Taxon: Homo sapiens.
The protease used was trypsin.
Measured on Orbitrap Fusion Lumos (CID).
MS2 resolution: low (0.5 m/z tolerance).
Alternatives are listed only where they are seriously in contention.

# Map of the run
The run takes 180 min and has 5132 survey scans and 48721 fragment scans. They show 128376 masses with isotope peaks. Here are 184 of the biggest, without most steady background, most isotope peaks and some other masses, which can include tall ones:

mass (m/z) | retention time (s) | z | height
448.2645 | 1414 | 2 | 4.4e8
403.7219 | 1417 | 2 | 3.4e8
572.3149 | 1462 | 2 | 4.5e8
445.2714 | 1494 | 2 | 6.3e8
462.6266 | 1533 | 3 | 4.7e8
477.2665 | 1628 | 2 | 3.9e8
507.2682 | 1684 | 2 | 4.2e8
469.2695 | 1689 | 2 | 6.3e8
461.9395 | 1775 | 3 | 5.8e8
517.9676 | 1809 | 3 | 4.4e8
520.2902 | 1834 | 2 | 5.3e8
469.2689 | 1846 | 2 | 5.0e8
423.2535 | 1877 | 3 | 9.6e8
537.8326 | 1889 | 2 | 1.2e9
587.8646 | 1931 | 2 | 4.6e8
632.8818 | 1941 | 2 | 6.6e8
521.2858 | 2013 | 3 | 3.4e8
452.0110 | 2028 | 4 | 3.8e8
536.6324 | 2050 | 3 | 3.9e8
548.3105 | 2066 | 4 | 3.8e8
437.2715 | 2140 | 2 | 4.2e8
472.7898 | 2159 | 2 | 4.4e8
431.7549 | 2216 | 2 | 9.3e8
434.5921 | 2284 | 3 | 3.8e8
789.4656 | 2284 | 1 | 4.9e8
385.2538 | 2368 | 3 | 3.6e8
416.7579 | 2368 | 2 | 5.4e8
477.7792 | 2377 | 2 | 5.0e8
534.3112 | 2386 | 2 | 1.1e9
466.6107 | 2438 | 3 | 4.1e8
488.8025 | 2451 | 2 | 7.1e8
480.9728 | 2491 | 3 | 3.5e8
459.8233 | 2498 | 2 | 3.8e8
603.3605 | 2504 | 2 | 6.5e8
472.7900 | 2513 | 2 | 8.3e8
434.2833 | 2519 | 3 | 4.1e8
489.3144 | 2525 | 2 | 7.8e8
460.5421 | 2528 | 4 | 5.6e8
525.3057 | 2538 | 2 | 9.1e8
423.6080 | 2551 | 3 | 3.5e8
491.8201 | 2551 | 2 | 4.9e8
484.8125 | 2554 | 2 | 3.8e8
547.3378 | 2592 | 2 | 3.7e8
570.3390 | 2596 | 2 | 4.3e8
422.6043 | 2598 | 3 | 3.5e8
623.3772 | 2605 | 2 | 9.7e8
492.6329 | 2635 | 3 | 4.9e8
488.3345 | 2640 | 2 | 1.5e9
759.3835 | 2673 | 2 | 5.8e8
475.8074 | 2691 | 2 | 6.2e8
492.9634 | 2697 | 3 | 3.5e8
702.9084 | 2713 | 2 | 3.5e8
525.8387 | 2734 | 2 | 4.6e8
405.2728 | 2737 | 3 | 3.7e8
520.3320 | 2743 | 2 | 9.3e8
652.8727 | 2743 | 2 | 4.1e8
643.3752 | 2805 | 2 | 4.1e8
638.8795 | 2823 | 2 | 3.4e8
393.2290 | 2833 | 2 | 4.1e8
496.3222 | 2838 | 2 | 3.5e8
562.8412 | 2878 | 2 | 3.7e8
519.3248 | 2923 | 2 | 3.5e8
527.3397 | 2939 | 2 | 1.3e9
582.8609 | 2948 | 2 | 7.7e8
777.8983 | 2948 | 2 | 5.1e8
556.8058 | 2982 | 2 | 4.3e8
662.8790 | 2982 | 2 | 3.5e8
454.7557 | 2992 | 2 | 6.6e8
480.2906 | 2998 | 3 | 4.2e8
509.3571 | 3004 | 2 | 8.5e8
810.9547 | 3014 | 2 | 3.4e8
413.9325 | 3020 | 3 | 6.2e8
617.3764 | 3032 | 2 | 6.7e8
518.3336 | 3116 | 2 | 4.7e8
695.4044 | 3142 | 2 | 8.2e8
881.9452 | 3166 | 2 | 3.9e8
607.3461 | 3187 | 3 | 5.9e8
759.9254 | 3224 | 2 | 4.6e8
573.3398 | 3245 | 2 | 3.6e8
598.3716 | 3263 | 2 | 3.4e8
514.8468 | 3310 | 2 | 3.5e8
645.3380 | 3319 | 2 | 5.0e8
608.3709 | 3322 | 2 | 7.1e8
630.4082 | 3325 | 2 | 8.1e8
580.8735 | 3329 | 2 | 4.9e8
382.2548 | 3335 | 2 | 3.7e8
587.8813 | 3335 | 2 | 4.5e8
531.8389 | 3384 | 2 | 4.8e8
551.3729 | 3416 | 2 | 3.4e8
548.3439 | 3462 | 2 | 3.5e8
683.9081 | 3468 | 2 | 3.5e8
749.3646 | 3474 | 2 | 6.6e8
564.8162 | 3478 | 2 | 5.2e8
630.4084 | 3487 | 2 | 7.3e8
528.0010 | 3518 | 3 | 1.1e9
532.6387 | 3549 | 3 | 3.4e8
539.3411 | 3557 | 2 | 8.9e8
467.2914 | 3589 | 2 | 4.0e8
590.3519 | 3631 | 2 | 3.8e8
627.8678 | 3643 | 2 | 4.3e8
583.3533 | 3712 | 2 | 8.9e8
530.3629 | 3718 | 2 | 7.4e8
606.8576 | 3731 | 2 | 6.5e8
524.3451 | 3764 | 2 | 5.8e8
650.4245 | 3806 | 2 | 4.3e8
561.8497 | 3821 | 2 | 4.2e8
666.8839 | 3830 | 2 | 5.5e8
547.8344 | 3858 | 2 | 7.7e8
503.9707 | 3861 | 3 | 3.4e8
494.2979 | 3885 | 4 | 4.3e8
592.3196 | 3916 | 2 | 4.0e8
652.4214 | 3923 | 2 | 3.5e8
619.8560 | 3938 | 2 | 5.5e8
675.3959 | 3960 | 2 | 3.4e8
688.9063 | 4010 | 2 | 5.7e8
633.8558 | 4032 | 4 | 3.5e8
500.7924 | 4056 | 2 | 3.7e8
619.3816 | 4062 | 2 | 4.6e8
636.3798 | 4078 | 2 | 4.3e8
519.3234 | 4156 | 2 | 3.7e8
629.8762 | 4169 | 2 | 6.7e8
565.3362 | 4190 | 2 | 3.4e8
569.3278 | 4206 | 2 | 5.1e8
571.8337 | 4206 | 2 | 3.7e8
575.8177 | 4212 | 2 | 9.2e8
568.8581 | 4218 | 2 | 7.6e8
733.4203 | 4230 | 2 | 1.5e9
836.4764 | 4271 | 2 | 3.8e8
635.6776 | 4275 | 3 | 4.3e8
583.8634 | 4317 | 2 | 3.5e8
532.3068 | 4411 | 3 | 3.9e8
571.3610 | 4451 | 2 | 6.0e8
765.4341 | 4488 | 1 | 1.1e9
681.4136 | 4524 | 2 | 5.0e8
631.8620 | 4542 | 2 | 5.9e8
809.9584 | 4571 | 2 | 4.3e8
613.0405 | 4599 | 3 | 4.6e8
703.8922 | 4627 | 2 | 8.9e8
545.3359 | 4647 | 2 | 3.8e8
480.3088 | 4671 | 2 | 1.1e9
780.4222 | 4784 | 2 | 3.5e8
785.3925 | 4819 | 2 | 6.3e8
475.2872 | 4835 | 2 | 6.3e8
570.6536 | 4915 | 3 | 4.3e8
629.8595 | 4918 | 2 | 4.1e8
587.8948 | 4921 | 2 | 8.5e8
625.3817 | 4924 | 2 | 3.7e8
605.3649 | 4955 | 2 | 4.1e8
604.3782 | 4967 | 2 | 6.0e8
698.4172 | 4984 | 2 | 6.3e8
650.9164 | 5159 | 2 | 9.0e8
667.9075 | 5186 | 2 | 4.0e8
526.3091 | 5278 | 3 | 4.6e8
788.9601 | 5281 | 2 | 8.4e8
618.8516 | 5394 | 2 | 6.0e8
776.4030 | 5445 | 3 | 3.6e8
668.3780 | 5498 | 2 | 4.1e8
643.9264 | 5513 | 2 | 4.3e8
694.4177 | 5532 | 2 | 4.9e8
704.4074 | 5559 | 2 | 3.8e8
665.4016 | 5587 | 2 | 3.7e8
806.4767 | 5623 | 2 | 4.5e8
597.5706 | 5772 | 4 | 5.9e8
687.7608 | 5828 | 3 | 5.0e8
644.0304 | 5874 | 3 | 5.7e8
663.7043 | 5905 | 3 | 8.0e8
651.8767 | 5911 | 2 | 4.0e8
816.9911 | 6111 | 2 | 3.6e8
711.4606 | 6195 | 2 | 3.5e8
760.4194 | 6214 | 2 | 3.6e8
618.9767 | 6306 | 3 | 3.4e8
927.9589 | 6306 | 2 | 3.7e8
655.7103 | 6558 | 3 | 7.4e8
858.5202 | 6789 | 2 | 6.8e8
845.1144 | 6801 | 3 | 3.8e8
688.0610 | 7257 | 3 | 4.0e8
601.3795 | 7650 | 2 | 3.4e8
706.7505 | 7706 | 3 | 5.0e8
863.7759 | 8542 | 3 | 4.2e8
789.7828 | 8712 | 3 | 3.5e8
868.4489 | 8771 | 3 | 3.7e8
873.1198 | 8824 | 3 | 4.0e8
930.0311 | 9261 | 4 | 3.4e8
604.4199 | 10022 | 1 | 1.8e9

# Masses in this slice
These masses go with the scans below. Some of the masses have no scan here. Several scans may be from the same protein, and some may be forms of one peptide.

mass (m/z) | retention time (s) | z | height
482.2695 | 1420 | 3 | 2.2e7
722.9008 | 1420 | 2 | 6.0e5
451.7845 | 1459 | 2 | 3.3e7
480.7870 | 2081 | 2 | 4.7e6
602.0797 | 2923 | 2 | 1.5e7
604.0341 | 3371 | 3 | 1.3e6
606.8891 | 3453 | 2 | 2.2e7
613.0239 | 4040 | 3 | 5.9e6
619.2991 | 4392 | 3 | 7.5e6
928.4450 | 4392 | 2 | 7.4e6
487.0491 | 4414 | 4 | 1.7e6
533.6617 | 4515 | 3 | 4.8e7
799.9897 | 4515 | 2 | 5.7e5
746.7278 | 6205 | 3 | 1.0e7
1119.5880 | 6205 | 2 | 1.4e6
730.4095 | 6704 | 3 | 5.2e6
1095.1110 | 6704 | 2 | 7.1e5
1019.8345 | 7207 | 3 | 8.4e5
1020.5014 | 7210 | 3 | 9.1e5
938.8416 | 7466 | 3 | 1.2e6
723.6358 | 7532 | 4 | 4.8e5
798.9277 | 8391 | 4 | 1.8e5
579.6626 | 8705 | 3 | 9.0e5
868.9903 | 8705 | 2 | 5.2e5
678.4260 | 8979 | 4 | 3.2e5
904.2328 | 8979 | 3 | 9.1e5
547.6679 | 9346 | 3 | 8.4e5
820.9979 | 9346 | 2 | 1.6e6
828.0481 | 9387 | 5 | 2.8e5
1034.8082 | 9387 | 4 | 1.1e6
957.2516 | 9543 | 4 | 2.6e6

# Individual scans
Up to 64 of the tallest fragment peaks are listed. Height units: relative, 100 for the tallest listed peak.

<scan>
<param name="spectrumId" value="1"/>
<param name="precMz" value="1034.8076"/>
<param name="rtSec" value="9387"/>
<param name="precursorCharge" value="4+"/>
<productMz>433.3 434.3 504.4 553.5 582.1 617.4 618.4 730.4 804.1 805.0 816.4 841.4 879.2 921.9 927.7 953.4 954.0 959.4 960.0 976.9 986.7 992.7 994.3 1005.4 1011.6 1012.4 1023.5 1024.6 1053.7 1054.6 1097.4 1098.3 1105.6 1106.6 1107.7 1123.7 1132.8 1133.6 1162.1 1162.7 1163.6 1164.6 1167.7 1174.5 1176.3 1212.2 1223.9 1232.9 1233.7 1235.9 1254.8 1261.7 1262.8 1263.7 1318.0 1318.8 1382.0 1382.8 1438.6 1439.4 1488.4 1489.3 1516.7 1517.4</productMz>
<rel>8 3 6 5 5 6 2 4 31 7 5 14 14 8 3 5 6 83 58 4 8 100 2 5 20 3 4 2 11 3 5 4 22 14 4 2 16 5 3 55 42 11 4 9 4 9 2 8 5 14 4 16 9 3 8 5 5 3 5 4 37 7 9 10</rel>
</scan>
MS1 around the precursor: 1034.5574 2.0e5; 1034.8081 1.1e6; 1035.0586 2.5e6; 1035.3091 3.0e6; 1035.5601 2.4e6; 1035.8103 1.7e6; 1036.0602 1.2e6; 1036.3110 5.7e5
Fragment annotation: y9 at 1162.7; y9+i at 1163.6; b9^2 at 804.1; y8 at 1105.6; y10 at 1261.7; b16^2 at 1132.8; y8+i at 1106.6; b14^2 at 1053.7; y10+i at 1262.8; b24^2 at 1516.7; b18^2 at 1232.9; y2 at 433.3; y4 at 617.4; y3 at 504.4; b6-H2O at 1005.4; y8^2 at 553.5; b6 at 1023.5; b17^2 at 1176.3; y5 at 730.4; y2+i at 434.3; b6+i at 1024.6; y4+i at 618.4
Peptide call: [TMT6plex]-FC[Carbamidomethyl]EELDPEK[TMT6plex]PSDSLSASLGLQLVGPYDILAGK[TMT6plex]
Conf.: confident
From: Histone PARylation factor 1 (HPF1, Q9NWY4)

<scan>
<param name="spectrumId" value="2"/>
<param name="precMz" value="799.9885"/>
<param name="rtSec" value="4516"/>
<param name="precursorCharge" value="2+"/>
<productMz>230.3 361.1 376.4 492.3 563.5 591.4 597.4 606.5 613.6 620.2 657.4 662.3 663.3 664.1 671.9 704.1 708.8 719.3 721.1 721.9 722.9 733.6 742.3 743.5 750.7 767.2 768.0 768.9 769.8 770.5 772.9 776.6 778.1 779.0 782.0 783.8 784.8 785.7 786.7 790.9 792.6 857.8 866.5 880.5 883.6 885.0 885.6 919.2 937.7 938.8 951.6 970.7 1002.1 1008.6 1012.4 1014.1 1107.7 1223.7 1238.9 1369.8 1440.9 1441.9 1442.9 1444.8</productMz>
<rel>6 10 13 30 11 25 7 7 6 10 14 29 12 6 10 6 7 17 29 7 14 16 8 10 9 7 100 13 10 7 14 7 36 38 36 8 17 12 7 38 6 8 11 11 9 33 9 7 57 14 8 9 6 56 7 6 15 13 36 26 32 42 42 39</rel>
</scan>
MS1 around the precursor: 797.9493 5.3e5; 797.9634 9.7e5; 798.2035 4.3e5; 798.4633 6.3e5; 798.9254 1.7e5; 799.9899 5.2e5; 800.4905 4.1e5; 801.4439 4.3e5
Fragment annotation: y4 at 937.7; y5 at 1008.6; prec-H2O^2 at 790.9; y7 at 1238.9; b2 at 492.3; b4 at 662.3; b3 at 591.4; y2 at 733.6; y6 at 1107.7; y4+i at 938.8; y1 at 376.4; b7 at 1223.7; b4+i at 663.3; b6 at 866.5; a3 at 563.5; y7^2 at 620.2
Peptide call: [TMT6plex]-MMVAGFK[TMT6plex]K[TMT6plex]
Conf.: confident
From: Heterogeneous nuclear ribonucleoprotein U (HNRNPU, Q00839)

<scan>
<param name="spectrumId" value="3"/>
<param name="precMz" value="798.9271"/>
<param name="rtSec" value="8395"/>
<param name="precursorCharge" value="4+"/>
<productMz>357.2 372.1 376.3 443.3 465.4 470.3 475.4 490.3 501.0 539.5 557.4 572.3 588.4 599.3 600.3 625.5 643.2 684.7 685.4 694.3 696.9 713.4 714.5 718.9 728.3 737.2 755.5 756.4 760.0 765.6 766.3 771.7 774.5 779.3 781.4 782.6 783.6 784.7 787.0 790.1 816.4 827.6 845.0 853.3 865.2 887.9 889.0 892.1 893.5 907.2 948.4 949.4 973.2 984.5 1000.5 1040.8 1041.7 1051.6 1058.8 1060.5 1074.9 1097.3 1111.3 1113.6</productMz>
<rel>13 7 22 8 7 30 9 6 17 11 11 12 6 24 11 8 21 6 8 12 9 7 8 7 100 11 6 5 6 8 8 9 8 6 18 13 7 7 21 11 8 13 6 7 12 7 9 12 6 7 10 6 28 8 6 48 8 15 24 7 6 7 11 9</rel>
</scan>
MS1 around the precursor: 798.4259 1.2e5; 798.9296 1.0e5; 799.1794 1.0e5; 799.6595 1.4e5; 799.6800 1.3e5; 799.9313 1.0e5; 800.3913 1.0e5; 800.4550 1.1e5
Fragment annotation: y19^2 at 1040.8; b18^2 at 1058.8; y6^2 at 357.2; y19^3 at 694.3; y16^2 at 892.1; y10^2 at 539.5; y17^2 at 948.4; b9 at 1113.6; b6 at 816.4; y6 at 713.4; y20^2 at 1097.3; y10-NH3 at 1060.5; b8 at 1000.5
Peptide call: [TMT6plex]-STPDGELALPSIFSLSDRPPAVLPPC[Carbamidomethyl]AR
Conf.: probable
From: Transcription regulator protein BACH1 (BACH1, O14867)

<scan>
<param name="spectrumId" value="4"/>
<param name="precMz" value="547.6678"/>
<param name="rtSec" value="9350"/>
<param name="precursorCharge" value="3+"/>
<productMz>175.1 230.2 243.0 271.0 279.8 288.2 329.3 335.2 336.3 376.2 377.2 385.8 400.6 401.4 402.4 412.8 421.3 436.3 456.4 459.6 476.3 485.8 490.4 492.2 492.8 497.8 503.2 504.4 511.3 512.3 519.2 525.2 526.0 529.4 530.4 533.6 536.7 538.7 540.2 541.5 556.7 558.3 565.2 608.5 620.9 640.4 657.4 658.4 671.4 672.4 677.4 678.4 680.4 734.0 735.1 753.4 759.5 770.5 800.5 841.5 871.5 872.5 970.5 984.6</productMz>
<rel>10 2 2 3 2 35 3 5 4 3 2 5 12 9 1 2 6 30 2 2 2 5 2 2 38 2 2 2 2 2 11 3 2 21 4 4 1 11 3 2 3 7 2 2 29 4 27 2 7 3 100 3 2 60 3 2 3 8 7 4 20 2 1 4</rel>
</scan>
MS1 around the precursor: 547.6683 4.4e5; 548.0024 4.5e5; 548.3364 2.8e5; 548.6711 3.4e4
Fragment annotation: b10^2 at 677.4; b11^2 at 734.0; b7^2 at 492.8; y2 at 288.2; b6^2 at 436.3; b9^2 at 620.9; y5 at 657.4; y4 at 529.4; b6 at 871.5; b5^2 at 400.6; y1 at 175.1; y3 at 401.4; y6 at 770.5; b5 at 800.5; b3 at 558.3; b4 at 671.4; y7^2 at 421.3; y8^2 at 485.8; y6^2 at 385.8; y5-NH3 at 640.4; b7 at 984.6; y7 at 841.5; y5^2 at 329.3; b4+i at 672.4; y4-NH3 at 512.3; b6+i at 872.5; y5+i at 658.4; y8 at 970.5; y3+i at 402.4
Peptide call: [TMT6plex]-QTVLEALQQLIR
Conf.: confident
From: Ubiquitin carboxyl-terminal hydrolase BAP1 (BAP1, Q92560)

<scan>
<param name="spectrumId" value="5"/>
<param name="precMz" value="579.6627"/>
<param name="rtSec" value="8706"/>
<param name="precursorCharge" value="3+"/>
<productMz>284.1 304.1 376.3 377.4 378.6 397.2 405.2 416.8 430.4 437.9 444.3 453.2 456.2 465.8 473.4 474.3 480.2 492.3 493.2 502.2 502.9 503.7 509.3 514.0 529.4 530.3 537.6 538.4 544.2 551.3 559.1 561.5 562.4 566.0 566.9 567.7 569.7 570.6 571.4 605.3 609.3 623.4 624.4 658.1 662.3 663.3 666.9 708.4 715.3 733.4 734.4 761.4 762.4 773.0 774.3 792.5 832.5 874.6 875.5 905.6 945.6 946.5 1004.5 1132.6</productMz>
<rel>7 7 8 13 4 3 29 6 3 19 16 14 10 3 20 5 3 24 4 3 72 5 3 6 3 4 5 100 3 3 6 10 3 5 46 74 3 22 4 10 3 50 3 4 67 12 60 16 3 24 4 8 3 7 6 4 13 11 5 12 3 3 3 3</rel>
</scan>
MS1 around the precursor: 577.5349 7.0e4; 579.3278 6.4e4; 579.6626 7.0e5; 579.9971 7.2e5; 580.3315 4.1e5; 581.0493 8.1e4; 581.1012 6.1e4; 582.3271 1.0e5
Fragment annotation: b8^2 at 538.4; y11^2 at 567.7; b7^2 at 502.9; y6 at 662.3; b11^2 at 666.9; b10^2 at 623.4; b9^2 at 566.9; y3 at 405.2; y4 at 492.3; y7 at 733.4; y9^2 at 473.4; b12-H2O^2 at 708.4; b6^2 at 453.2; y8 at 832.5; b6 at 905.6; y6+i at 663.3; y5 at 605.3; y2 at 304.1; y8^2 at 416.8; y7+i at 734.4; y4+i at 493.2; b5 at 792.5; b7 at 1004.5; y9 at 945.6; b9 at 1132.6; b8-H2O^2 at 529.4
Peptide call: [TMT6plex]-NFLTSLVAGLSTER
Conf.: confident
From: E3 ubiquitin-protein ligase listerin (LTN1, O94822)

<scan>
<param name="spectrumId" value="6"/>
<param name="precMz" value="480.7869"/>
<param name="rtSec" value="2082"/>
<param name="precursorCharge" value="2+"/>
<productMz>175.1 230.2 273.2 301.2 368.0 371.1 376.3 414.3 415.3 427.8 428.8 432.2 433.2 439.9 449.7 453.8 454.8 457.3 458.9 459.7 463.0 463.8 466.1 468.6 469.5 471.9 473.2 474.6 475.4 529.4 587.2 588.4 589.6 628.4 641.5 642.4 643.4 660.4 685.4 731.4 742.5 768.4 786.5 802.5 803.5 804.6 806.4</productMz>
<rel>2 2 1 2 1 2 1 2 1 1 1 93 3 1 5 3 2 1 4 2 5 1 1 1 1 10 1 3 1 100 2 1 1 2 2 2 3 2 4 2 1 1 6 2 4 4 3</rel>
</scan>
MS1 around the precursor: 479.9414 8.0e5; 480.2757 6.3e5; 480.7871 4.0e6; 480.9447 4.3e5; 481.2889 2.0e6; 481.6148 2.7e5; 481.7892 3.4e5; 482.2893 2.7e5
Fragment annotation: b3 at 529.4; y4 at 432.2; prec-H2O^2 at 471.9; b6 at 786.5; b5 at 685.4; y6-NH3 at 643.4; y4+i at 433.2; b4 at 628.4
Peptide call: [TMT6plex]-AIDVGTR
Conf.: confident
From: Isoform 3 of Endothelial differentiation-related factor 1 (EDF1, O60869-3)

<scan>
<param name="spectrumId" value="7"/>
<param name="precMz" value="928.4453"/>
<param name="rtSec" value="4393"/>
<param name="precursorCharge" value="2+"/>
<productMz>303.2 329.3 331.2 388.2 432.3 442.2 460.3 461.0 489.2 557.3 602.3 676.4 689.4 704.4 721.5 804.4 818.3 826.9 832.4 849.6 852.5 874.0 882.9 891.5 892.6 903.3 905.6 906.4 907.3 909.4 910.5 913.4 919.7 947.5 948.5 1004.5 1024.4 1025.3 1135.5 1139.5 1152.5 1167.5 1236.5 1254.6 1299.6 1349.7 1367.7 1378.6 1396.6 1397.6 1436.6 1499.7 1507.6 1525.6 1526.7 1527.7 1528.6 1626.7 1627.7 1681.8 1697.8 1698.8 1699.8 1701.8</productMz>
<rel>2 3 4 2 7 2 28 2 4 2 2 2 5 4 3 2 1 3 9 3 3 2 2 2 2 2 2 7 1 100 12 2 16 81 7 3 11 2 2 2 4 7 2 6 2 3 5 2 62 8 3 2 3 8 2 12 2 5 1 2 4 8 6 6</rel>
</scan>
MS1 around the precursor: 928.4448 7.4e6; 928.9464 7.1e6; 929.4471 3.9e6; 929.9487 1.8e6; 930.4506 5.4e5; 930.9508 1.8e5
Fragment annotation: y8 at 909.4; b6 at 947.5; y12 at 1396.6; b2 at 460.3; prec-H2O^2 at 919.7; b11 at 1527.7; y8+i at 910.5; y9 at 1024.4; b5 at 832.4; y13 at 1525.6; y12+i at 1397.6; b8 at 1167.5; a2 at 432.3; b6+i at 948.5; b9 at 1254.6; y6 at 689.4; b10 at 1367.7; y10 at 1152.5; b4 at 704.4; b1 at 331.2; y4 at 489.2; y3 at 329.3; b7 at 1004.5; y13-H2O at 1507.6; b10-H2O at 1349.7; y7 at 852.5; b9-H2O at 1236.5; b13 at 1681.8; b2-H2O at 442.2; a5 at 804.4; y8-H2O at 891.5; y11 at 1299.6; y12-H2O at 1378.6; a11 at 1499.7; y9+i at 1025.3; y13+i at 1526.7; y5 at 602.3; a1 at 303.2; b3 at 557.3; b11+i at 1528.6
Peptide call: [TMT6plex]-TEPFQDGYSLC[Carbamidomethyl]PGR
Conf.: confident
From: Serine/threonine-protein kinase 17A (STK17A, Q9UEE5)

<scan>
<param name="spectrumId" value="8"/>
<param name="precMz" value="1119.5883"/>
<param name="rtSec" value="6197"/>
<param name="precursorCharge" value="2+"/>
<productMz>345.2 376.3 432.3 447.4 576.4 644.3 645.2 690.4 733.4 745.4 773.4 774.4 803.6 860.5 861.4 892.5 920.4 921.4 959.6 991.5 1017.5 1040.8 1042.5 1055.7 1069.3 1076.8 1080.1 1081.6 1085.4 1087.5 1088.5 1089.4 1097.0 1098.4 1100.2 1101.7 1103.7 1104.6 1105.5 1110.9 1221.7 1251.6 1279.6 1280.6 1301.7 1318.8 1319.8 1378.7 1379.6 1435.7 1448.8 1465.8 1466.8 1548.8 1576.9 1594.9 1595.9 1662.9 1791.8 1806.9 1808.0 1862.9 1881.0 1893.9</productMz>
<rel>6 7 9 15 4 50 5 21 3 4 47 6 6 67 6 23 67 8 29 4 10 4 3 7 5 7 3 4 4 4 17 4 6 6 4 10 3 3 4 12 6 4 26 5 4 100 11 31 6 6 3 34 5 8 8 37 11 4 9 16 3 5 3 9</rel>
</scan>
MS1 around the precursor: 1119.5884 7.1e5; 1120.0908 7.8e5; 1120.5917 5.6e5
Fragment annotation: y10 at 1318.8; y6 at 860.5; b6 at 920.4; b4 at 644.3; b5 at 773.4; y12 at 1594.9; y11 at 1465.8; b10 at 1378.7; y7 at 959.6; b9 at 1279.6; a6 at 892.5; y4 at 690.4; a8 at 1088.5; y14 at 1806.9; y2 at 447.4; prec-H2O^2 at 1110.9; y10+i at 1319.8; y12+i at 1595.9; b7 at 1017.5; b14 at 1791.8; y15 at 1893.9; b2 at 432.3; y12-H2O at 1576.9; b12 at 1548.8; b6+i at 921.4; y1 at 376.3; b11 at 1435.7; b1 at 345.2; y9 at 1221.7; b8-H2O at 1098.4; y5 at 803.6; b10+i at 1379.6; b5+i at 774.4; y6+i at 861.4; b4+i at 645.2; y11+i at 1466.8; b15 at 1862.9; b9+i at 1280.6; y10-NH3 at 1301.7; y3 at 576.4; a9 at 1251.6; b13 at 1662.9; a5 at 745.4; y11-NH3 at 1448.8; y11^2 at 733.4; y8-H2O at 1104.6; y14+i at 1808.0
Peptide call: [TMT6plex]-DSPDEFPVYVGINEAK[TMT6plex]
Conf.: confident
From: Histone PARylation factor 1 (HPF1, Q9NWY4)

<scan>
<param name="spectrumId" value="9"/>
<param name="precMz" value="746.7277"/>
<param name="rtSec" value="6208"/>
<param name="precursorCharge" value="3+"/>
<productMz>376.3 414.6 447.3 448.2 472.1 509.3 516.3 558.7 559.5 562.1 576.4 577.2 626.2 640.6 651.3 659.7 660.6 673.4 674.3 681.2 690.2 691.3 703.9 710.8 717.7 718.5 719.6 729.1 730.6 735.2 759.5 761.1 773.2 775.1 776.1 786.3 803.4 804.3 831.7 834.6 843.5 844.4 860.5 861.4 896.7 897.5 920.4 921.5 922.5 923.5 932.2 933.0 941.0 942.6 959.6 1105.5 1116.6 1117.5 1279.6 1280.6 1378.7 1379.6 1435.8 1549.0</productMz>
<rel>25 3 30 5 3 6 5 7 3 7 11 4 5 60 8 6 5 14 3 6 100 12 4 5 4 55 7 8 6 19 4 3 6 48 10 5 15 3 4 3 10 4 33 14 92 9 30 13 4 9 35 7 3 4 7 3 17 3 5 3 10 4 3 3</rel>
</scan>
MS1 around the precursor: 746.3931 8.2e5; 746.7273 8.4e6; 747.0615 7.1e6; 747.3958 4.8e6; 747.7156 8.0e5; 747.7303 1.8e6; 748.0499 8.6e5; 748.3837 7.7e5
Same neutral mass as scan 8, at another charge and at about the same time. Recurring here: that scan's b10, b11, y1, y2, y3, y5, y6 and y7.
Fragment annotation: b10^2 at 690.2; b14^2 at 896.7; b9^2 at 640.6; b11^2 at 718.5; b12^2 at 775.1; b15^2 at 932.2; y6 at 860.5; b6 at 920.4; y2 at 447.3; y1 at 376.3; b8 at 1116.6; y5 at 803.4; y6+i at 861.4; y4-NH3 at 673.4; b6+i at 921.5; y3 at 576.4; y6-NH3 at 843.5; b10 at 1378.7; y10-NH3^2 or y10-H2O^2 at 651.3; b8^2 at 558.7; y8^2 at 562.1; y7 at 959.6; y2+i at 448.2; b4-H2O at 626.2; b9 at 1279.6; y3+i at 577.2; b10+i at 1379.6; y6-NH3+i at 844.4; y7-NH3 at 942.6; b9+i at 1280.6; y5+i at 804.3; y4-NH3+i at 674.3; b11 at 1435.8; b8+i at 1117.5
Peptide call: [TMT6plex]-DSPDEFPVYVGINEAK[TMT6plex]
Conf.: confident
From: Histone PARylation factor 1 (HPF1, Q9NWY4)

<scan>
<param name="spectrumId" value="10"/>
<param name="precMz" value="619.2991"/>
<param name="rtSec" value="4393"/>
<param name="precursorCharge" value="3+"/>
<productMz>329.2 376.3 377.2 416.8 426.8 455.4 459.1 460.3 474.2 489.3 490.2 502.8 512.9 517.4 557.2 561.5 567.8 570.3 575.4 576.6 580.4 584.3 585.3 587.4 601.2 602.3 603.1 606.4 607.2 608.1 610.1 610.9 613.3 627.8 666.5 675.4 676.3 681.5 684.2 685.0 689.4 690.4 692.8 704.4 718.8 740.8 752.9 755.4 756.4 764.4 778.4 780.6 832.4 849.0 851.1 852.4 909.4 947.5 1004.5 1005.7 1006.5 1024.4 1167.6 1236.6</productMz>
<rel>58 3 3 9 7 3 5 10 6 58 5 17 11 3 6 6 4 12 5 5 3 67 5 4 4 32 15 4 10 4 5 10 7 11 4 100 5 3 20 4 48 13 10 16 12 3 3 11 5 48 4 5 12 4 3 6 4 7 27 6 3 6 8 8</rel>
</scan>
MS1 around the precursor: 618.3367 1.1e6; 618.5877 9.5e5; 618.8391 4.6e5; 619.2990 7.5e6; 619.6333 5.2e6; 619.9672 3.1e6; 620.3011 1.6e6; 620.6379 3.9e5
Same neutral mass as scan 7, at another charge and at about the same time. Shared peaks include scan 7's b8, y3, y4, y5, y6, y7, y8 and y9.
Fragment annotation: b10-H2O^2 at 675.4; b8^2 or y5-H2O at 584.3; y4 at 489.3; y3 at 329.2; y6 at 689.4; b11^2 at 764.4; y5 at 602.3; b7 at 1004.5; b10^2 at 684.2; b7^2 at 502.8; b4 at 704.4; y6+i at 690.4; b5 at 832.4; y9^2 at 512.9; b9^2 at 627.8; b11-H2O^2 at 755.4; b2 at 460.3; b5^2 at 416.8; b8 at 1167.6; b9-H2O at 1236.6; b6 at 947.5; y7^2 at 426.8; y7 at 852.4; b7+i at 1005.7; y9 at 1024.4; b3 at 557.2; y4+i at 490.2; y10-H2O^2 at 567.8; y8 at 909.4; y8^2 at 455.4
Peptide call: [TMT6plex]-TEPFQDGYSLC[Carbamidomethyl]PGR
Conf.: confident
From: Serine/threonine-protein kinase 17A (STK17A, Q9UEE5)

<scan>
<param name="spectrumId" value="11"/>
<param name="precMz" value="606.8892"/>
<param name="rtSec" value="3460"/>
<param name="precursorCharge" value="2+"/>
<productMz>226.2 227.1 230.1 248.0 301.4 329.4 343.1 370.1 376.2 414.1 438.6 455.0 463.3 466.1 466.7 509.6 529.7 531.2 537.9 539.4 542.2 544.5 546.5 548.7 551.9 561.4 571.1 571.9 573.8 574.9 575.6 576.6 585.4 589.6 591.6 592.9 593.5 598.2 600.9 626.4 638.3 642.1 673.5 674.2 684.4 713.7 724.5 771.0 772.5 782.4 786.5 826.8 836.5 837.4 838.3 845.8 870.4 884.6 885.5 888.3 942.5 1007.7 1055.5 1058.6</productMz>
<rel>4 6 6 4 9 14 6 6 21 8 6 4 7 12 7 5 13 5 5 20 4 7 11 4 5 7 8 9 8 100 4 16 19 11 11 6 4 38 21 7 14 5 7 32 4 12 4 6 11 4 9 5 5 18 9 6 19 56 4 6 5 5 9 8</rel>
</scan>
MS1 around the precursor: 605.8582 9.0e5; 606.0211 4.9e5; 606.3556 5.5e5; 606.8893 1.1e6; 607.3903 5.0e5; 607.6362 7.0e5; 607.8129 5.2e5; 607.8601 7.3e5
Fragment annotation: none made
Peptide call: no confident match

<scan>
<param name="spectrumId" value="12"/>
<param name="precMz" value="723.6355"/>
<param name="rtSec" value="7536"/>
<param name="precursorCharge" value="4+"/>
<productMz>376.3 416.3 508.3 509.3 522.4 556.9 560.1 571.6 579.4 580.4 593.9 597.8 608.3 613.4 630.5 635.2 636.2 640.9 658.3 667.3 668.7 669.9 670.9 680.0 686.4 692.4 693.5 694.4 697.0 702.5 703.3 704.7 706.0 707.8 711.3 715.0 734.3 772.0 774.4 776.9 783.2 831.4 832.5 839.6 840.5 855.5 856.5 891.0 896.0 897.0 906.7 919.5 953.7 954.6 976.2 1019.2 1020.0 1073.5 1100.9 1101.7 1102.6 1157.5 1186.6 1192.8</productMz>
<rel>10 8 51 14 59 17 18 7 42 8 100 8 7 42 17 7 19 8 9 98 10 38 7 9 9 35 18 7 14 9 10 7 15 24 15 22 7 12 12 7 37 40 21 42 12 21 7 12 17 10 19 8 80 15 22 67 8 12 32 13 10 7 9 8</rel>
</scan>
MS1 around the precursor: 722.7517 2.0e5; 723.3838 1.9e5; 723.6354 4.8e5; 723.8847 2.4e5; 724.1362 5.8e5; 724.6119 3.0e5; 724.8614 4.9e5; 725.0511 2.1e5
Fragment annotation: b12^2 at 953.7; b13^2 at 1019.2; y4 at 508.3; b10^2 at 839.6; y5 at 579.4; b9^2 at 783.2; y6 at 692.4; b14^2 at 1100.9; y7 at 855.5; b19^3 at 906.7; y6+i at 693.5; b11^2 at 896.0; y4+i at 509.3; y5+i at 580.4; y7+i at 856.5; b15^2 at 1157.5; b4 at 734.3
Peptide call: [TMT6plex]-M[Oxidation]LDEMK[TMT6plex]DNLLLDMYLAPHVR
Conf.: likely
Other possibilities: [TMT6plex]-MLDEM[Oxidation]K[TMT6plex]DNLLLDMYLAPHVR, unlikely
The fragments leave the site open.
From: COP9 signalosome complex subunit 1 (GPS1, Q13098)

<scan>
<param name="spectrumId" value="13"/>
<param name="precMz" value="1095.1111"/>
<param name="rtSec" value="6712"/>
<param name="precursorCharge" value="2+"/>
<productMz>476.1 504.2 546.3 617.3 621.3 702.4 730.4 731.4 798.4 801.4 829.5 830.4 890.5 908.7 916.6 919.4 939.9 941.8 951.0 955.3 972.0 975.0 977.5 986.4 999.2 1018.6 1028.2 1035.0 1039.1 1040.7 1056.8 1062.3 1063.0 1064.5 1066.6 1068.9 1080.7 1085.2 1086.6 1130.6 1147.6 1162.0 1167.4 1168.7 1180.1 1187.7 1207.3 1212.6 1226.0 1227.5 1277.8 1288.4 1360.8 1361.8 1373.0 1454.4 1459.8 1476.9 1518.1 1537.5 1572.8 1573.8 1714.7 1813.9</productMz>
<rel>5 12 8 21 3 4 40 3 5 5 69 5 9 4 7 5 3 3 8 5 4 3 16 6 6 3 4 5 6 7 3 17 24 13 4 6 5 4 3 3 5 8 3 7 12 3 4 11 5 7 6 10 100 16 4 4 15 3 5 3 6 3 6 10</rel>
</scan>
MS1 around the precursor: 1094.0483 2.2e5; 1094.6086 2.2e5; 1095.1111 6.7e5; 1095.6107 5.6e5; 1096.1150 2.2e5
Fragment annotation: y11 at 1360.8; b5 at 829.5; b4 at 730.4; b3 or y4 at 617.3; y7 at 977.5; y11+i at 1361.8; y12 at 1459.8; b2 at 504.2; b9 at 1212.6; b15 at 1813.9; y3 at 546.3; b5+i at 830.4; a5 at 801.4; a4 at 702.4; b4+i at 731.4
Peptide call: [TMT6plex]-NC[Carbamidomethyl]IIVPNGDNVFAAVK[TMT6plex]
Conf.: confident
From: Histone PARylation factor 1 (HPF1, Q9NWY4) (or a close relative)

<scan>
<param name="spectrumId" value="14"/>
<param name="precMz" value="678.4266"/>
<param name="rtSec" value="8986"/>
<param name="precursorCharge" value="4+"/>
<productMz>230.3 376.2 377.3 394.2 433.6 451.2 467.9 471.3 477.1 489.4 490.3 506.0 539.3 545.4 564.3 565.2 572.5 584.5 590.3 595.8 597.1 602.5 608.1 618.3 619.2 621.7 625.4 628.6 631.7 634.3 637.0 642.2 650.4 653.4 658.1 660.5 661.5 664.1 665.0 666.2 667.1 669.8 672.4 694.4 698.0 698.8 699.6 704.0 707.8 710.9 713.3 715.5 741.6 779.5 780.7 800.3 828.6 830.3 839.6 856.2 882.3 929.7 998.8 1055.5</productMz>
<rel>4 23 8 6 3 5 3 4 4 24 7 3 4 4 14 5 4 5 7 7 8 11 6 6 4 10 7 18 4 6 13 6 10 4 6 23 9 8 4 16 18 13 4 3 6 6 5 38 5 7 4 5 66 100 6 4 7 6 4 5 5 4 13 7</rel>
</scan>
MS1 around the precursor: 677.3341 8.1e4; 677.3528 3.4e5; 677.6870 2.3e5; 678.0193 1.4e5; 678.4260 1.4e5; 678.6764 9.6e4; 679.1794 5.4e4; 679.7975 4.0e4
Fragment annotation: b10^2 at 779.5; y2 at 489.4; y1 at 376.2; b14^2 at 998.8; y3 at 602.5; y1+i at 377.3; y2+i at 490.3; y3-H2O at 584.5; b6-H2O at 839.6; y2-H2O at 471.3
Peptide call: [TMT6plex]-VFVANPNK[TMT6plex]TQPILDILLK[TMT6plex]
Conf.: probable
From: Calcium-binding protein 39 (CAB39, Q9Y376)

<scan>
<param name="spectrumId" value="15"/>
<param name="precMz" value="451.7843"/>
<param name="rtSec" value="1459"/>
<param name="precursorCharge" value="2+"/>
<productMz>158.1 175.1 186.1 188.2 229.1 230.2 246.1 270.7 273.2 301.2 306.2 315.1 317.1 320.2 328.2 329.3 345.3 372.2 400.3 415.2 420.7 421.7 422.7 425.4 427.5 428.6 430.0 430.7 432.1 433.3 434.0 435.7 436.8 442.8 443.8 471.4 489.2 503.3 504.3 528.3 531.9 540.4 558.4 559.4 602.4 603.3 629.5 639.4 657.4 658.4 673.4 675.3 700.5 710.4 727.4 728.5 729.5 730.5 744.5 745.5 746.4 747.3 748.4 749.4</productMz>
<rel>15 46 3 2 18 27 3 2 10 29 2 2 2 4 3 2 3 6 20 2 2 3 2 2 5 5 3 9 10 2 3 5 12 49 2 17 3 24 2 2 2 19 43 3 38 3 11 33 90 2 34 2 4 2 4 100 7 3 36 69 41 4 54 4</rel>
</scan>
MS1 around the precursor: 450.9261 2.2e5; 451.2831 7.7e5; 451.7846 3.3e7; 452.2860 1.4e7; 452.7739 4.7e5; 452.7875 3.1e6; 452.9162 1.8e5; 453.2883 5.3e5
Fragment annotation: b6 at 728.5; b5 at 657.4; prec-H2O^2 at 442.8; y1 at 175.1; b4 at 558.4; y6 at 602.4; b5-H2O at 639.4; b1 at 301.2; y5 at 503.3; b2 at 400.3; b4-H2O at 540.4; y2-NH3 at 229.1; b3 at 471.4; y1-NH3 at 158.1; a5 at 629.5; y4 at 432.1; a1 at 273.2; b6+i at 729.5; a2 at 372.2; a6 at 700.5; y3-NH3 at 328.2; y6+i at 603.3; b4+i at 559.4; y3 at 345.3; y2 at 246.1; b5+i at 658.4; b6-H2O at 710.4; y5+i at 504.3
Peptide call: [TMT6plex]-AVASVAR
Conf.: confident
From: Gem-associated protein 4 (GEMIN4, P57678)

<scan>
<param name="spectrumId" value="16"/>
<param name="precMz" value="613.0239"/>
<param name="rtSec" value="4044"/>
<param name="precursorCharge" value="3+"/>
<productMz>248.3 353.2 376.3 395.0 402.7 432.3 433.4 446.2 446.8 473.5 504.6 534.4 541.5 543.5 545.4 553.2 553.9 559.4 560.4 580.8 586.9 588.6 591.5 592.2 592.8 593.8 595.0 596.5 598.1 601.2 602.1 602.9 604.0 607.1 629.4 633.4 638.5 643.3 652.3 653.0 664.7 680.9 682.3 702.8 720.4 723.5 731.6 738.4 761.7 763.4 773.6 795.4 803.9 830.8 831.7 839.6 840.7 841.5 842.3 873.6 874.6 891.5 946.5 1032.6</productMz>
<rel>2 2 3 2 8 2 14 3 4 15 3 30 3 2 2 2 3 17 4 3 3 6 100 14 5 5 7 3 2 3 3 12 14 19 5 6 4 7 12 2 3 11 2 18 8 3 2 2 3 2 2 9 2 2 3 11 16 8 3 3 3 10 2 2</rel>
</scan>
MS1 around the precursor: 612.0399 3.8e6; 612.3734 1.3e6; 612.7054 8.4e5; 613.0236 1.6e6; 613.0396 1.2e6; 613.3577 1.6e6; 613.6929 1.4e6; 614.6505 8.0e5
Fragment annotation: y3 at 534.4; prec-H2O^3 at 607.1; b11^2 at 702.8; b8^2 at 559.4; b2 or y7^2 at 473.5; y2 at 433.4; b10^2 at 652.3; b9^2 at 602.9; b6 at 891.5; y5 at 720.4; y4 at 633.4; y1 at 376.3; y7 at 946.5; b12^2 at 731.6
Peptide call: [TMT6plex]-RSIFASPESVTGK[TMT6plex]
Conf.: confident
From: Survival of motor neuron-related-splicing factor 30 (SMNDC1, O75940)

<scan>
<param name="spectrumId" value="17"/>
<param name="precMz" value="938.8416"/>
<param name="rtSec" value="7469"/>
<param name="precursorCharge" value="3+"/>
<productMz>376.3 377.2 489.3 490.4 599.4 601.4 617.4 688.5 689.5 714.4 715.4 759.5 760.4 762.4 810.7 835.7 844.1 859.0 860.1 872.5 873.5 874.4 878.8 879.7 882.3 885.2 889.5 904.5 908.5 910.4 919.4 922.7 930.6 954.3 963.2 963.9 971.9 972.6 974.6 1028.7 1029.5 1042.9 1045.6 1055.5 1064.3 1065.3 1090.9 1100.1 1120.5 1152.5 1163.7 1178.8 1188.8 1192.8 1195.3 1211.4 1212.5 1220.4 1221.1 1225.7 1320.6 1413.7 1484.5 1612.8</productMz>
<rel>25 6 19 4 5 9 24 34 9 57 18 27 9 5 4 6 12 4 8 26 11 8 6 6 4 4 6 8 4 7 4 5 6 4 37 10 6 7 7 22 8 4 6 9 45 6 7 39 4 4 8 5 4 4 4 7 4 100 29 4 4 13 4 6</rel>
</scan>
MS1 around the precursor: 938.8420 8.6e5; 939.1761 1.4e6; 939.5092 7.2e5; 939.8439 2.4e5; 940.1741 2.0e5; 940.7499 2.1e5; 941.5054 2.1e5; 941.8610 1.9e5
Fragment annotation: b21^2 at 1220.4; b5 at 714.4; b18^2 at 1064.3; b19^2 at 1100.1; b16-H2O^2 at 963.2; y4 at 688.5; y5 at 759.5; y6 at 872.5; y1 at 376.3; y3 at 617.4; b17^2 at 1028.7; y2 at 489.3; b5+i at 715.4; y6+i at 873.5; y4+i at 689.5; b4 at 601.4; y5+i at 760.4; b18-H2O^2 or b18-NH3^2 at 1055.5; b20^2 at 1163.7; b7 at 974.6; b16^2 at 971.9; b13^2 at 835.7; y1+i at 377.2; b8 at 1045.6; y3-H2O at 599.4; y2+i at 490.4
Peptide call: [TMT6plex]-AQTALPYAM[Oxidation]NSEFSSVLAAQLK[TMT6plex]
Conf.: confident
From: Vesicle-associated membrane protein 7 (VAMP7, P51809)

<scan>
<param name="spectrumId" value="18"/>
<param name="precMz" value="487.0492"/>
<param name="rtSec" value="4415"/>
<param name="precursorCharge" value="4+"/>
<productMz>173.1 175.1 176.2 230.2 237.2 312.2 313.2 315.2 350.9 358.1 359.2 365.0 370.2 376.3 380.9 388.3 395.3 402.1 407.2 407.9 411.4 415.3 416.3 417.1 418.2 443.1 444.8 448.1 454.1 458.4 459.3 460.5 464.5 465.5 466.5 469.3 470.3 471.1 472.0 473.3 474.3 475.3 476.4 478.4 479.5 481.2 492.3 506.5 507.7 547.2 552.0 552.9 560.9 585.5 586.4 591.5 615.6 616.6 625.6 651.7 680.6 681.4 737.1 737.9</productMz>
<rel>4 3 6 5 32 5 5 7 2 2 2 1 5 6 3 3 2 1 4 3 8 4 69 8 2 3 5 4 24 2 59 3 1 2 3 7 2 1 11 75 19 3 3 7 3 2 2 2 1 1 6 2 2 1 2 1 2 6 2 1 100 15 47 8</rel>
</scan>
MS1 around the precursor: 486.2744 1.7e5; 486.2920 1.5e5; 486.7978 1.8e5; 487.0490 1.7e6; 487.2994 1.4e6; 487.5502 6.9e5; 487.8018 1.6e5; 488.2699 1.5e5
Fragment annotation: y9^2 at 680.6; b2 at 473.3; b1 at 416.3; y10^2 at 737.1; b2^2 at 237.2; y9^3 at 454.1; b2+i at 474.3; b1+i at 417.1; y1 at 376.3; a1 at 388.3; b3 at 586.4
Peptide call: [TMT6plex]-WGLETRTRQIVK[TMT6plex]
Conf.: unlikely
From: R-spondin-2 (RSPO2, Q6UXX9), if the peptide is right

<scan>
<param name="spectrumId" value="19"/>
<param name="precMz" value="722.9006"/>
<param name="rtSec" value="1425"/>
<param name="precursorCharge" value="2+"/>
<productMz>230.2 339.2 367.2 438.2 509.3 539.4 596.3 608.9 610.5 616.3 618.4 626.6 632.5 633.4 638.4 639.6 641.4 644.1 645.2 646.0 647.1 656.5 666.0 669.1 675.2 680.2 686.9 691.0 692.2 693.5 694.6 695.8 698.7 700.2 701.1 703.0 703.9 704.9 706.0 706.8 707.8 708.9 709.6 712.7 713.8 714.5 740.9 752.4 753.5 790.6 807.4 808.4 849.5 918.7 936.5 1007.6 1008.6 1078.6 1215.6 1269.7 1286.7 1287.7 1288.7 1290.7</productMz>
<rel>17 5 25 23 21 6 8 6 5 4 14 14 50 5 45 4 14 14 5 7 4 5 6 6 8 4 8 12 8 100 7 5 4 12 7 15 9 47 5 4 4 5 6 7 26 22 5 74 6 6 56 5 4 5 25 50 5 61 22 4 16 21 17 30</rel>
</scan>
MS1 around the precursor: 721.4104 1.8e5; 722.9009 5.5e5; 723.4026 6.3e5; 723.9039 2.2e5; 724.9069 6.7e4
Fragment annotation: y4 at 693.5; b5 at 752.4; y8 at 1078.6; y5 at 807.4; b8^2 at 632.5; y7 at 1007.6; b4 at 638.4; prec-H2O^2 at 713.8; b1 at 367.2; y6 at 936.5; b2 at 438.2; b3 at 509.3; y3 at 596.3; y4+i at 694.6; y2 at 539.4; b5+i at 753.5; a1 at 339.2; a4 at 610.5; y7+i at 1008.6; y5+i at 808.4; b4+i at 639.6; b6 at 849.5
Peptide call: [TMT6plex]-HAAENPGK[TMT6plex]Y
Conf.: confident
From: Heterogeneous nuclear ribonucleoprotein U (HNRNPU, Q00839)

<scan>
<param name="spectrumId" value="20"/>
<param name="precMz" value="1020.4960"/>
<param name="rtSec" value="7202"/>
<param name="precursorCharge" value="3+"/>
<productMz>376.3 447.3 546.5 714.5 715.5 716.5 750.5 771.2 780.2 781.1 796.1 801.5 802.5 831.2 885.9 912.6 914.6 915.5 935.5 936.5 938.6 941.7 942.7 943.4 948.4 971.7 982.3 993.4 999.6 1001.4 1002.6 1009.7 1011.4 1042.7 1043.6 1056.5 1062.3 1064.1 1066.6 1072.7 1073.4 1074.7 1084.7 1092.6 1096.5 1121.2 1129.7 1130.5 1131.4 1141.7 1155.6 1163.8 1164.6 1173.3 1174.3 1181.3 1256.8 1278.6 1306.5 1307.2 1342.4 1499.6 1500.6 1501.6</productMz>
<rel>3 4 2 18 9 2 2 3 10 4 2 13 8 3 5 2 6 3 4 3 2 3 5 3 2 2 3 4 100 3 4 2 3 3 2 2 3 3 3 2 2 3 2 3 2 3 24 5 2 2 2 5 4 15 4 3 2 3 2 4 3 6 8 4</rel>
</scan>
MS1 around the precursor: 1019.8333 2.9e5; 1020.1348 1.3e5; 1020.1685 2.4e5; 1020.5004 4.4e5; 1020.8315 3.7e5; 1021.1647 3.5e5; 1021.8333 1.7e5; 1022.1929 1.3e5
Fragment annotation: b15-H2O^2 at 999.6; b17^2 at 1129.7; y5 at 714.5; b18^2 at 1173.3; y6 at 801.5; y12^2 at 780.2; y5+i at 715.5; y6+i at 802.5; y7 at 914.6; b11 at 1499.6; y2 at 447.3; b6 at 935.5; y7+i at 915.5; y1 at 376.3
Peptide call: [TMT6plex]-GFWSDIC[Carbamidomethyl]STDTPC[Carbamidomethyl]QMQ[Deamidated]LSPAVAK[TMT6plex] via the M+1 peak
Conf.: likely
Other possibilities: [TMT6plex]-GFWSDIC[Carbamidomethyl]STDTPC[Carbamidomethyl]Q[Deamidated]MQLSPAVAK[TMT6plex] via the M+1 peak, unlikely
From: Transcription regulator protein BACH1 (BACH1, O14867)

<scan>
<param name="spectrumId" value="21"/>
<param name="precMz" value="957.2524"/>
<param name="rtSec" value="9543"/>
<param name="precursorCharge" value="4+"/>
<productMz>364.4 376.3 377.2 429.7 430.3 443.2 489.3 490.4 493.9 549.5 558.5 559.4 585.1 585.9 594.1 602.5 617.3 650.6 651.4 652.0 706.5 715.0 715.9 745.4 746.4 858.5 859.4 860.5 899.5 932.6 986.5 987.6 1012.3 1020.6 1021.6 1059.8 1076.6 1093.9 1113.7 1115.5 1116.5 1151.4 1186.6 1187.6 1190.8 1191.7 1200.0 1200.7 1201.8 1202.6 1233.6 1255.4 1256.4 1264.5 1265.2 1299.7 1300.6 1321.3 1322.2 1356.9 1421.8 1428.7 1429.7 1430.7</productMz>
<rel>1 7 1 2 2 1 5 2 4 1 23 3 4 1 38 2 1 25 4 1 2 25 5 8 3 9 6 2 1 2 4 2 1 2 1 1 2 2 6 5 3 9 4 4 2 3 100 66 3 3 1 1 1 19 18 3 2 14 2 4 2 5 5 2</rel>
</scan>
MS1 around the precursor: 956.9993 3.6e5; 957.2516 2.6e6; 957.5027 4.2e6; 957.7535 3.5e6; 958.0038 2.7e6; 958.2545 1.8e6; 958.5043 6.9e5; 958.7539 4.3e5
Fragment annotation: y19^2 at 1200.0; b9^2 at 594.1; b10^2 at 650.6; b11^2 at 715.0; b8^2 at 558.5; y20^2 at 1264.5; y18^2 at 1151.4; b6 at 858.5; b5 at 745.4; y1 at 376.3; b11 at 1428.7; b11+i at 1429.7; b8 at 1115.5; y2 at 489.3; b7 at 986.5; b9 at 1186.6; b10 at 1299.7; b5+i at 746.4; b8+i at 1116.5; b10+i at 1300.6; b7+i at 987.6; y3 at 602.5; y2+i at 490.4; y1+i at 377.2
Peptide call: [TMT6plex]-DQGSQLQEALEPDPLLTALESQDC[Carbamidomethyl]VEQLLK[TMT6plex]
Conf.: confident
From: Serine/threonine-protein phosphatase 6 regulatory subunit 2 (PPP6R2, O75170)

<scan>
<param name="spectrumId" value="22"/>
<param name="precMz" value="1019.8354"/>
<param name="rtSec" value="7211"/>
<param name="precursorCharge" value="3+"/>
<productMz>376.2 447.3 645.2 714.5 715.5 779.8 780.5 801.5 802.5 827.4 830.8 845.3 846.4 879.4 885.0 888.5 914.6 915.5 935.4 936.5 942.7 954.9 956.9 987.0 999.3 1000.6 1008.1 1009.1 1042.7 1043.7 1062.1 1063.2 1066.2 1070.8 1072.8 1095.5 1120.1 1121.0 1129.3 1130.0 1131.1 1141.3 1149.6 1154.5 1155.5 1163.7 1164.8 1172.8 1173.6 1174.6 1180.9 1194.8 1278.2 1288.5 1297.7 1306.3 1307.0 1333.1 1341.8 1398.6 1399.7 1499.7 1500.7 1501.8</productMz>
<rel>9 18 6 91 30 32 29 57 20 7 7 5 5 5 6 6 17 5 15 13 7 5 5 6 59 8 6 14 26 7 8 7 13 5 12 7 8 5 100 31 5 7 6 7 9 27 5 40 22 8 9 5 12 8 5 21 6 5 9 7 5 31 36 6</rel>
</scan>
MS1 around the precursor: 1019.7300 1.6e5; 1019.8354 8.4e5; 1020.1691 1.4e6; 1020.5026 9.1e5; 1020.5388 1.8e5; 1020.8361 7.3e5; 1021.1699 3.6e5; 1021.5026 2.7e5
Fragment annotation: b17^2 at 1129.3; y5 at 714.5; b15-H2O^2 at 999.3; y6 at 801.5; b18^2 at 1172.8; y12^2 at 779.8; b11 at 1499.7; y5+i at 715.5; b18-H2O^2 at 1163.7; y8 at 1042.7; b21^2 at 1306.3; y6+i at 802.5; y2 at 447.3; y7 at 914.6; b6 at 935.4; b16^2 at 1072.8; y1 at 376.2; b22^2 at 1341.8; y17^2 at 1062.1; b17-H2O^2 at 1120.1; y8+i at 1043.7; b10 at 1398.6; a8 at 1154.5; b7 at 1095.5; y7+i at 915.5; b10+i at 1399.7
Peptide call: [TMT6plex]-GFWSDIC[Carbamidomethyl]STDTPC[Carbamidomethyl]QMQLSPAVAK[TMT6plex]
Conf.: confident
From: Transcription regulator protein BACH1 (BACH1, O14867)

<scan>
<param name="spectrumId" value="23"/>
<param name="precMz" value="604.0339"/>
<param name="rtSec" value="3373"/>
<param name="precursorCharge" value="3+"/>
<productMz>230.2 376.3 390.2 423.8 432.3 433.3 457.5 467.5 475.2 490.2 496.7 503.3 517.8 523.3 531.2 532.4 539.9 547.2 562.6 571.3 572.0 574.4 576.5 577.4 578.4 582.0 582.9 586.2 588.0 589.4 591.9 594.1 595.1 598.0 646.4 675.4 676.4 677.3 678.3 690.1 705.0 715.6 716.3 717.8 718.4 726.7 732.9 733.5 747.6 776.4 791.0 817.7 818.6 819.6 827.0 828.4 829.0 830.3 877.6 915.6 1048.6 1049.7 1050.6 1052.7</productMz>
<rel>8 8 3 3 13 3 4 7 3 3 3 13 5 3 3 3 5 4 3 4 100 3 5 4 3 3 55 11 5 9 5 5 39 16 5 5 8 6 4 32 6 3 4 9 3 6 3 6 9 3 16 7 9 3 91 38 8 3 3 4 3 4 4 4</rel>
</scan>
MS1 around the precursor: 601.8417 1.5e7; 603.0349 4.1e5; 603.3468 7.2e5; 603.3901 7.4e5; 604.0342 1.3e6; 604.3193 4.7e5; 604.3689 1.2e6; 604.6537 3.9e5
Fragment annotation: y9^2 at 690.1; prec-H2O^3 at 598.0; b2 at 432.3; y10^2 at 747.6; b10^2 at 717.8; y1 at 376.3; y2 at 733.5; b7 at 877.6; y6^2 at 574.4; b6 at 776.4; y2-H2O at 715.6; b2+i at 433.3
Peptide call: [TMT6plex]-SDSSGLTSLK[TMT6plex]K[TMT6plex]
Conf.: confident
From: Nucleolar protein 8 (NOL8, Q76FK4)

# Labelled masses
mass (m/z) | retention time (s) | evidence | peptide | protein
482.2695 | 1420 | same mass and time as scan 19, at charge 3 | [TMT6plex]-HAAENPGK[TMT6plex]Y | HNRNPU
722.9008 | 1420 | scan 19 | [TMT6plex]-HAAENPGK[TMT6plex]Y | HNRNPU
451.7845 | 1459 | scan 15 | [TMT6plex]-AVASVAR | GEMIN4
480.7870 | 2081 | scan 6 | [TMT6plex]-AIDVGTR | EDF1
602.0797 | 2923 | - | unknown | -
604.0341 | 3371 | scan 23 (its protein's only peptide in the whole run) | [TMT6plex]-SDSSGLTSLK[TMT6plex]K[TMT6plex] | NOL8 (rests on one peptide)
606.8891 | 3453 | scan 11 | unknown | -
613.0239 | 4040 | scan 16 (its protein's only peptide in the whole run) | [TMT6plex]-RSIFASPESVTGK[TMT6plex] | SMNDC1 (rests on one peptide)
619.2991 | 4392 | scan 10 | [TMT6plex]-TEPFQDGYSLC[Carbamidomethyl]PGR | STK17A
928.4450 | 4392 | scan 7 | [TMT6plex]-TEPFQDGYSLC[Carbamidomethyl]PGR | STK17A
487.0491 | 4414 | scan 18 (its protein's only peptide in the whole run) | [TMT6plex]-WGLETRTRQIVK[TMT6plex] (only a guess) | RSPO2, if the peptide is right (rests on one peptide)
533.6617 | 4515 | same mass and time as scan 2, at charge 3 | [TMT6plex]-MMVAGFK[TMT6plex]K[TMT6plex] | HNRNPU
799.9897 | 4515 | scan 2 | [TMT6plex]-MMVAGFK[TMT6plex]K[TMT6plex] | HNRNPU
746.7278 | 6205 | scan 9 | [TMT6plex]-DSPDEFPVYVGINEAK[TMT6plex] | HPF1
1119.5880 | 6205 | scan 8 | [TMT6plex]-DSPDEFPVYVGINEAK[TMT6plex] | HPF1
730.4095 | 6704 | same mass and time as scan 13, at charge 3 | [TMT6plex]-NC[Carbamidomethyl]IIVPNGDNVFAAVK[TMT6plex] | HPF1 (or a close relative)
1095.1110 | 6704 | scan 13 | [TMT6plex]-NC[Carbamidomethyl]IIVPNGDNVFAAVK[TMT6plex] | HPF1 (or a close relative)
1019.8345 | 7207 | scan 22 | [TMT6plex]-GFWSDIC[Carbamidomethyl]STDTPC[Carbamidomethyl]QMQLSPAVAK[TMT6plex] | BACH1
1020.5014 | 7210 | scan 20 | [TMT6plex]-GFWSDIC[Carbamidomethyl]STDTPC[Carbamidomethyl]QMQ[Deamidated]LSPAVAK[TMT6plex] via the M+1 peak (uncertain) | BACH1
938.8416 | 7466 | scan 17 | [TMT6plex]-AQTALPYAM[Oxidation]NSEFSSVLAAQLK[TMT6plex] | VAMP7
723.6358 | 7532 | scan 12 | [TMT6plex]-M[Oxidation]LDEMK[TMT6plex]DNLLLDMYLAPHVR (site uncertain) | GPS1
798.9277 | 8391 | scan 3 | [TMT6plex]-STPDGELALPSIFSLSDRPPAVLPPC[Carbamidomethyl]AR | BACH1
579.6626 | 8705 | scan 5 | [TMT6plex]-NFLTSLVAGLSTER | LTN1
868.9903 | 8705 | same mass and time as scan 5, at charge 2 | [TMT6plex]-NFLTSLVAGLSTER | LTN1
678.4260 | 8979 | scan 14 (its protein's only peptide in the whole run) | [TMT6plex]-VFVANPNK[TMT6plex]TQPILDILLK[TMT6plex] | CAB39 (rests on one peptide)
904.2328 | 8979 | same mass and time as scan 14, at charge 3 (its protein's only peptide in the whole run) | [TMT6plex]-VFVANPNK[TMT6plex]TQPILDILLK[TMT6plex] | CAB39 (rests on one peptide)
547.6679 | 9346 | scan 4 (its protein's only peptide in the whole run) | [TMT6plex]-QTVLEALQQLIR | BAP1 (rests on one peptide)
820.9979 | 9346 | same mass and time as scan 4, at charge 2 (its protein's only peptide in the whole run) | [TMT6plex]-QTVLEALQQLIR | BAP1 (rests on one peptide)
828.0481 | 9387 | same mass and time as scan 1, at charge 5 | [TMT6plex]-FC[Carbamidomethyl]EELDPEK[TMT6plex]PSDSLSASLGLQLVGPYDILAGK[TMT6plex] | HPF1
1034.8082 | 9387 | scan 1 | [TMT6plex]-FC[Carbamidomethyl]EELDPEK[TMT6plex]PSDSLSASLGLQLVGPYDILAGK[TMT6plex] | HPF1
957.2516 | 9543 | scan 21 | [TMT6plex]-DQGSQLQEALEPDPLLTALESQDC[Carbamidomethyl]VEQLLK[TMT6plex] | PPP6R2

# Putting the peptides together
- Scans 1, 8, 9 and 13: 3 peptides of Histone PARylation factor 1 (HPF1, Q9NWY4). These scans cover residues 59-90, 134-149 and 151-166 of its 346 residues. 1 of the peptides could also come from a close relative.
- Scans 2 and 19: 2 peptides of Heterogeneous nuclear ribonucleoprotein U (HNRNPU, Q00839). These scans cover residues 517-525 and 537-544 of its 825 residues.
- Scans 3, 20 and 22: 2 peptides of Transcription regulator protein BACH1 (BACH1, O14867). These scans cover residues 400-422 and 658-685 of its 736 residues.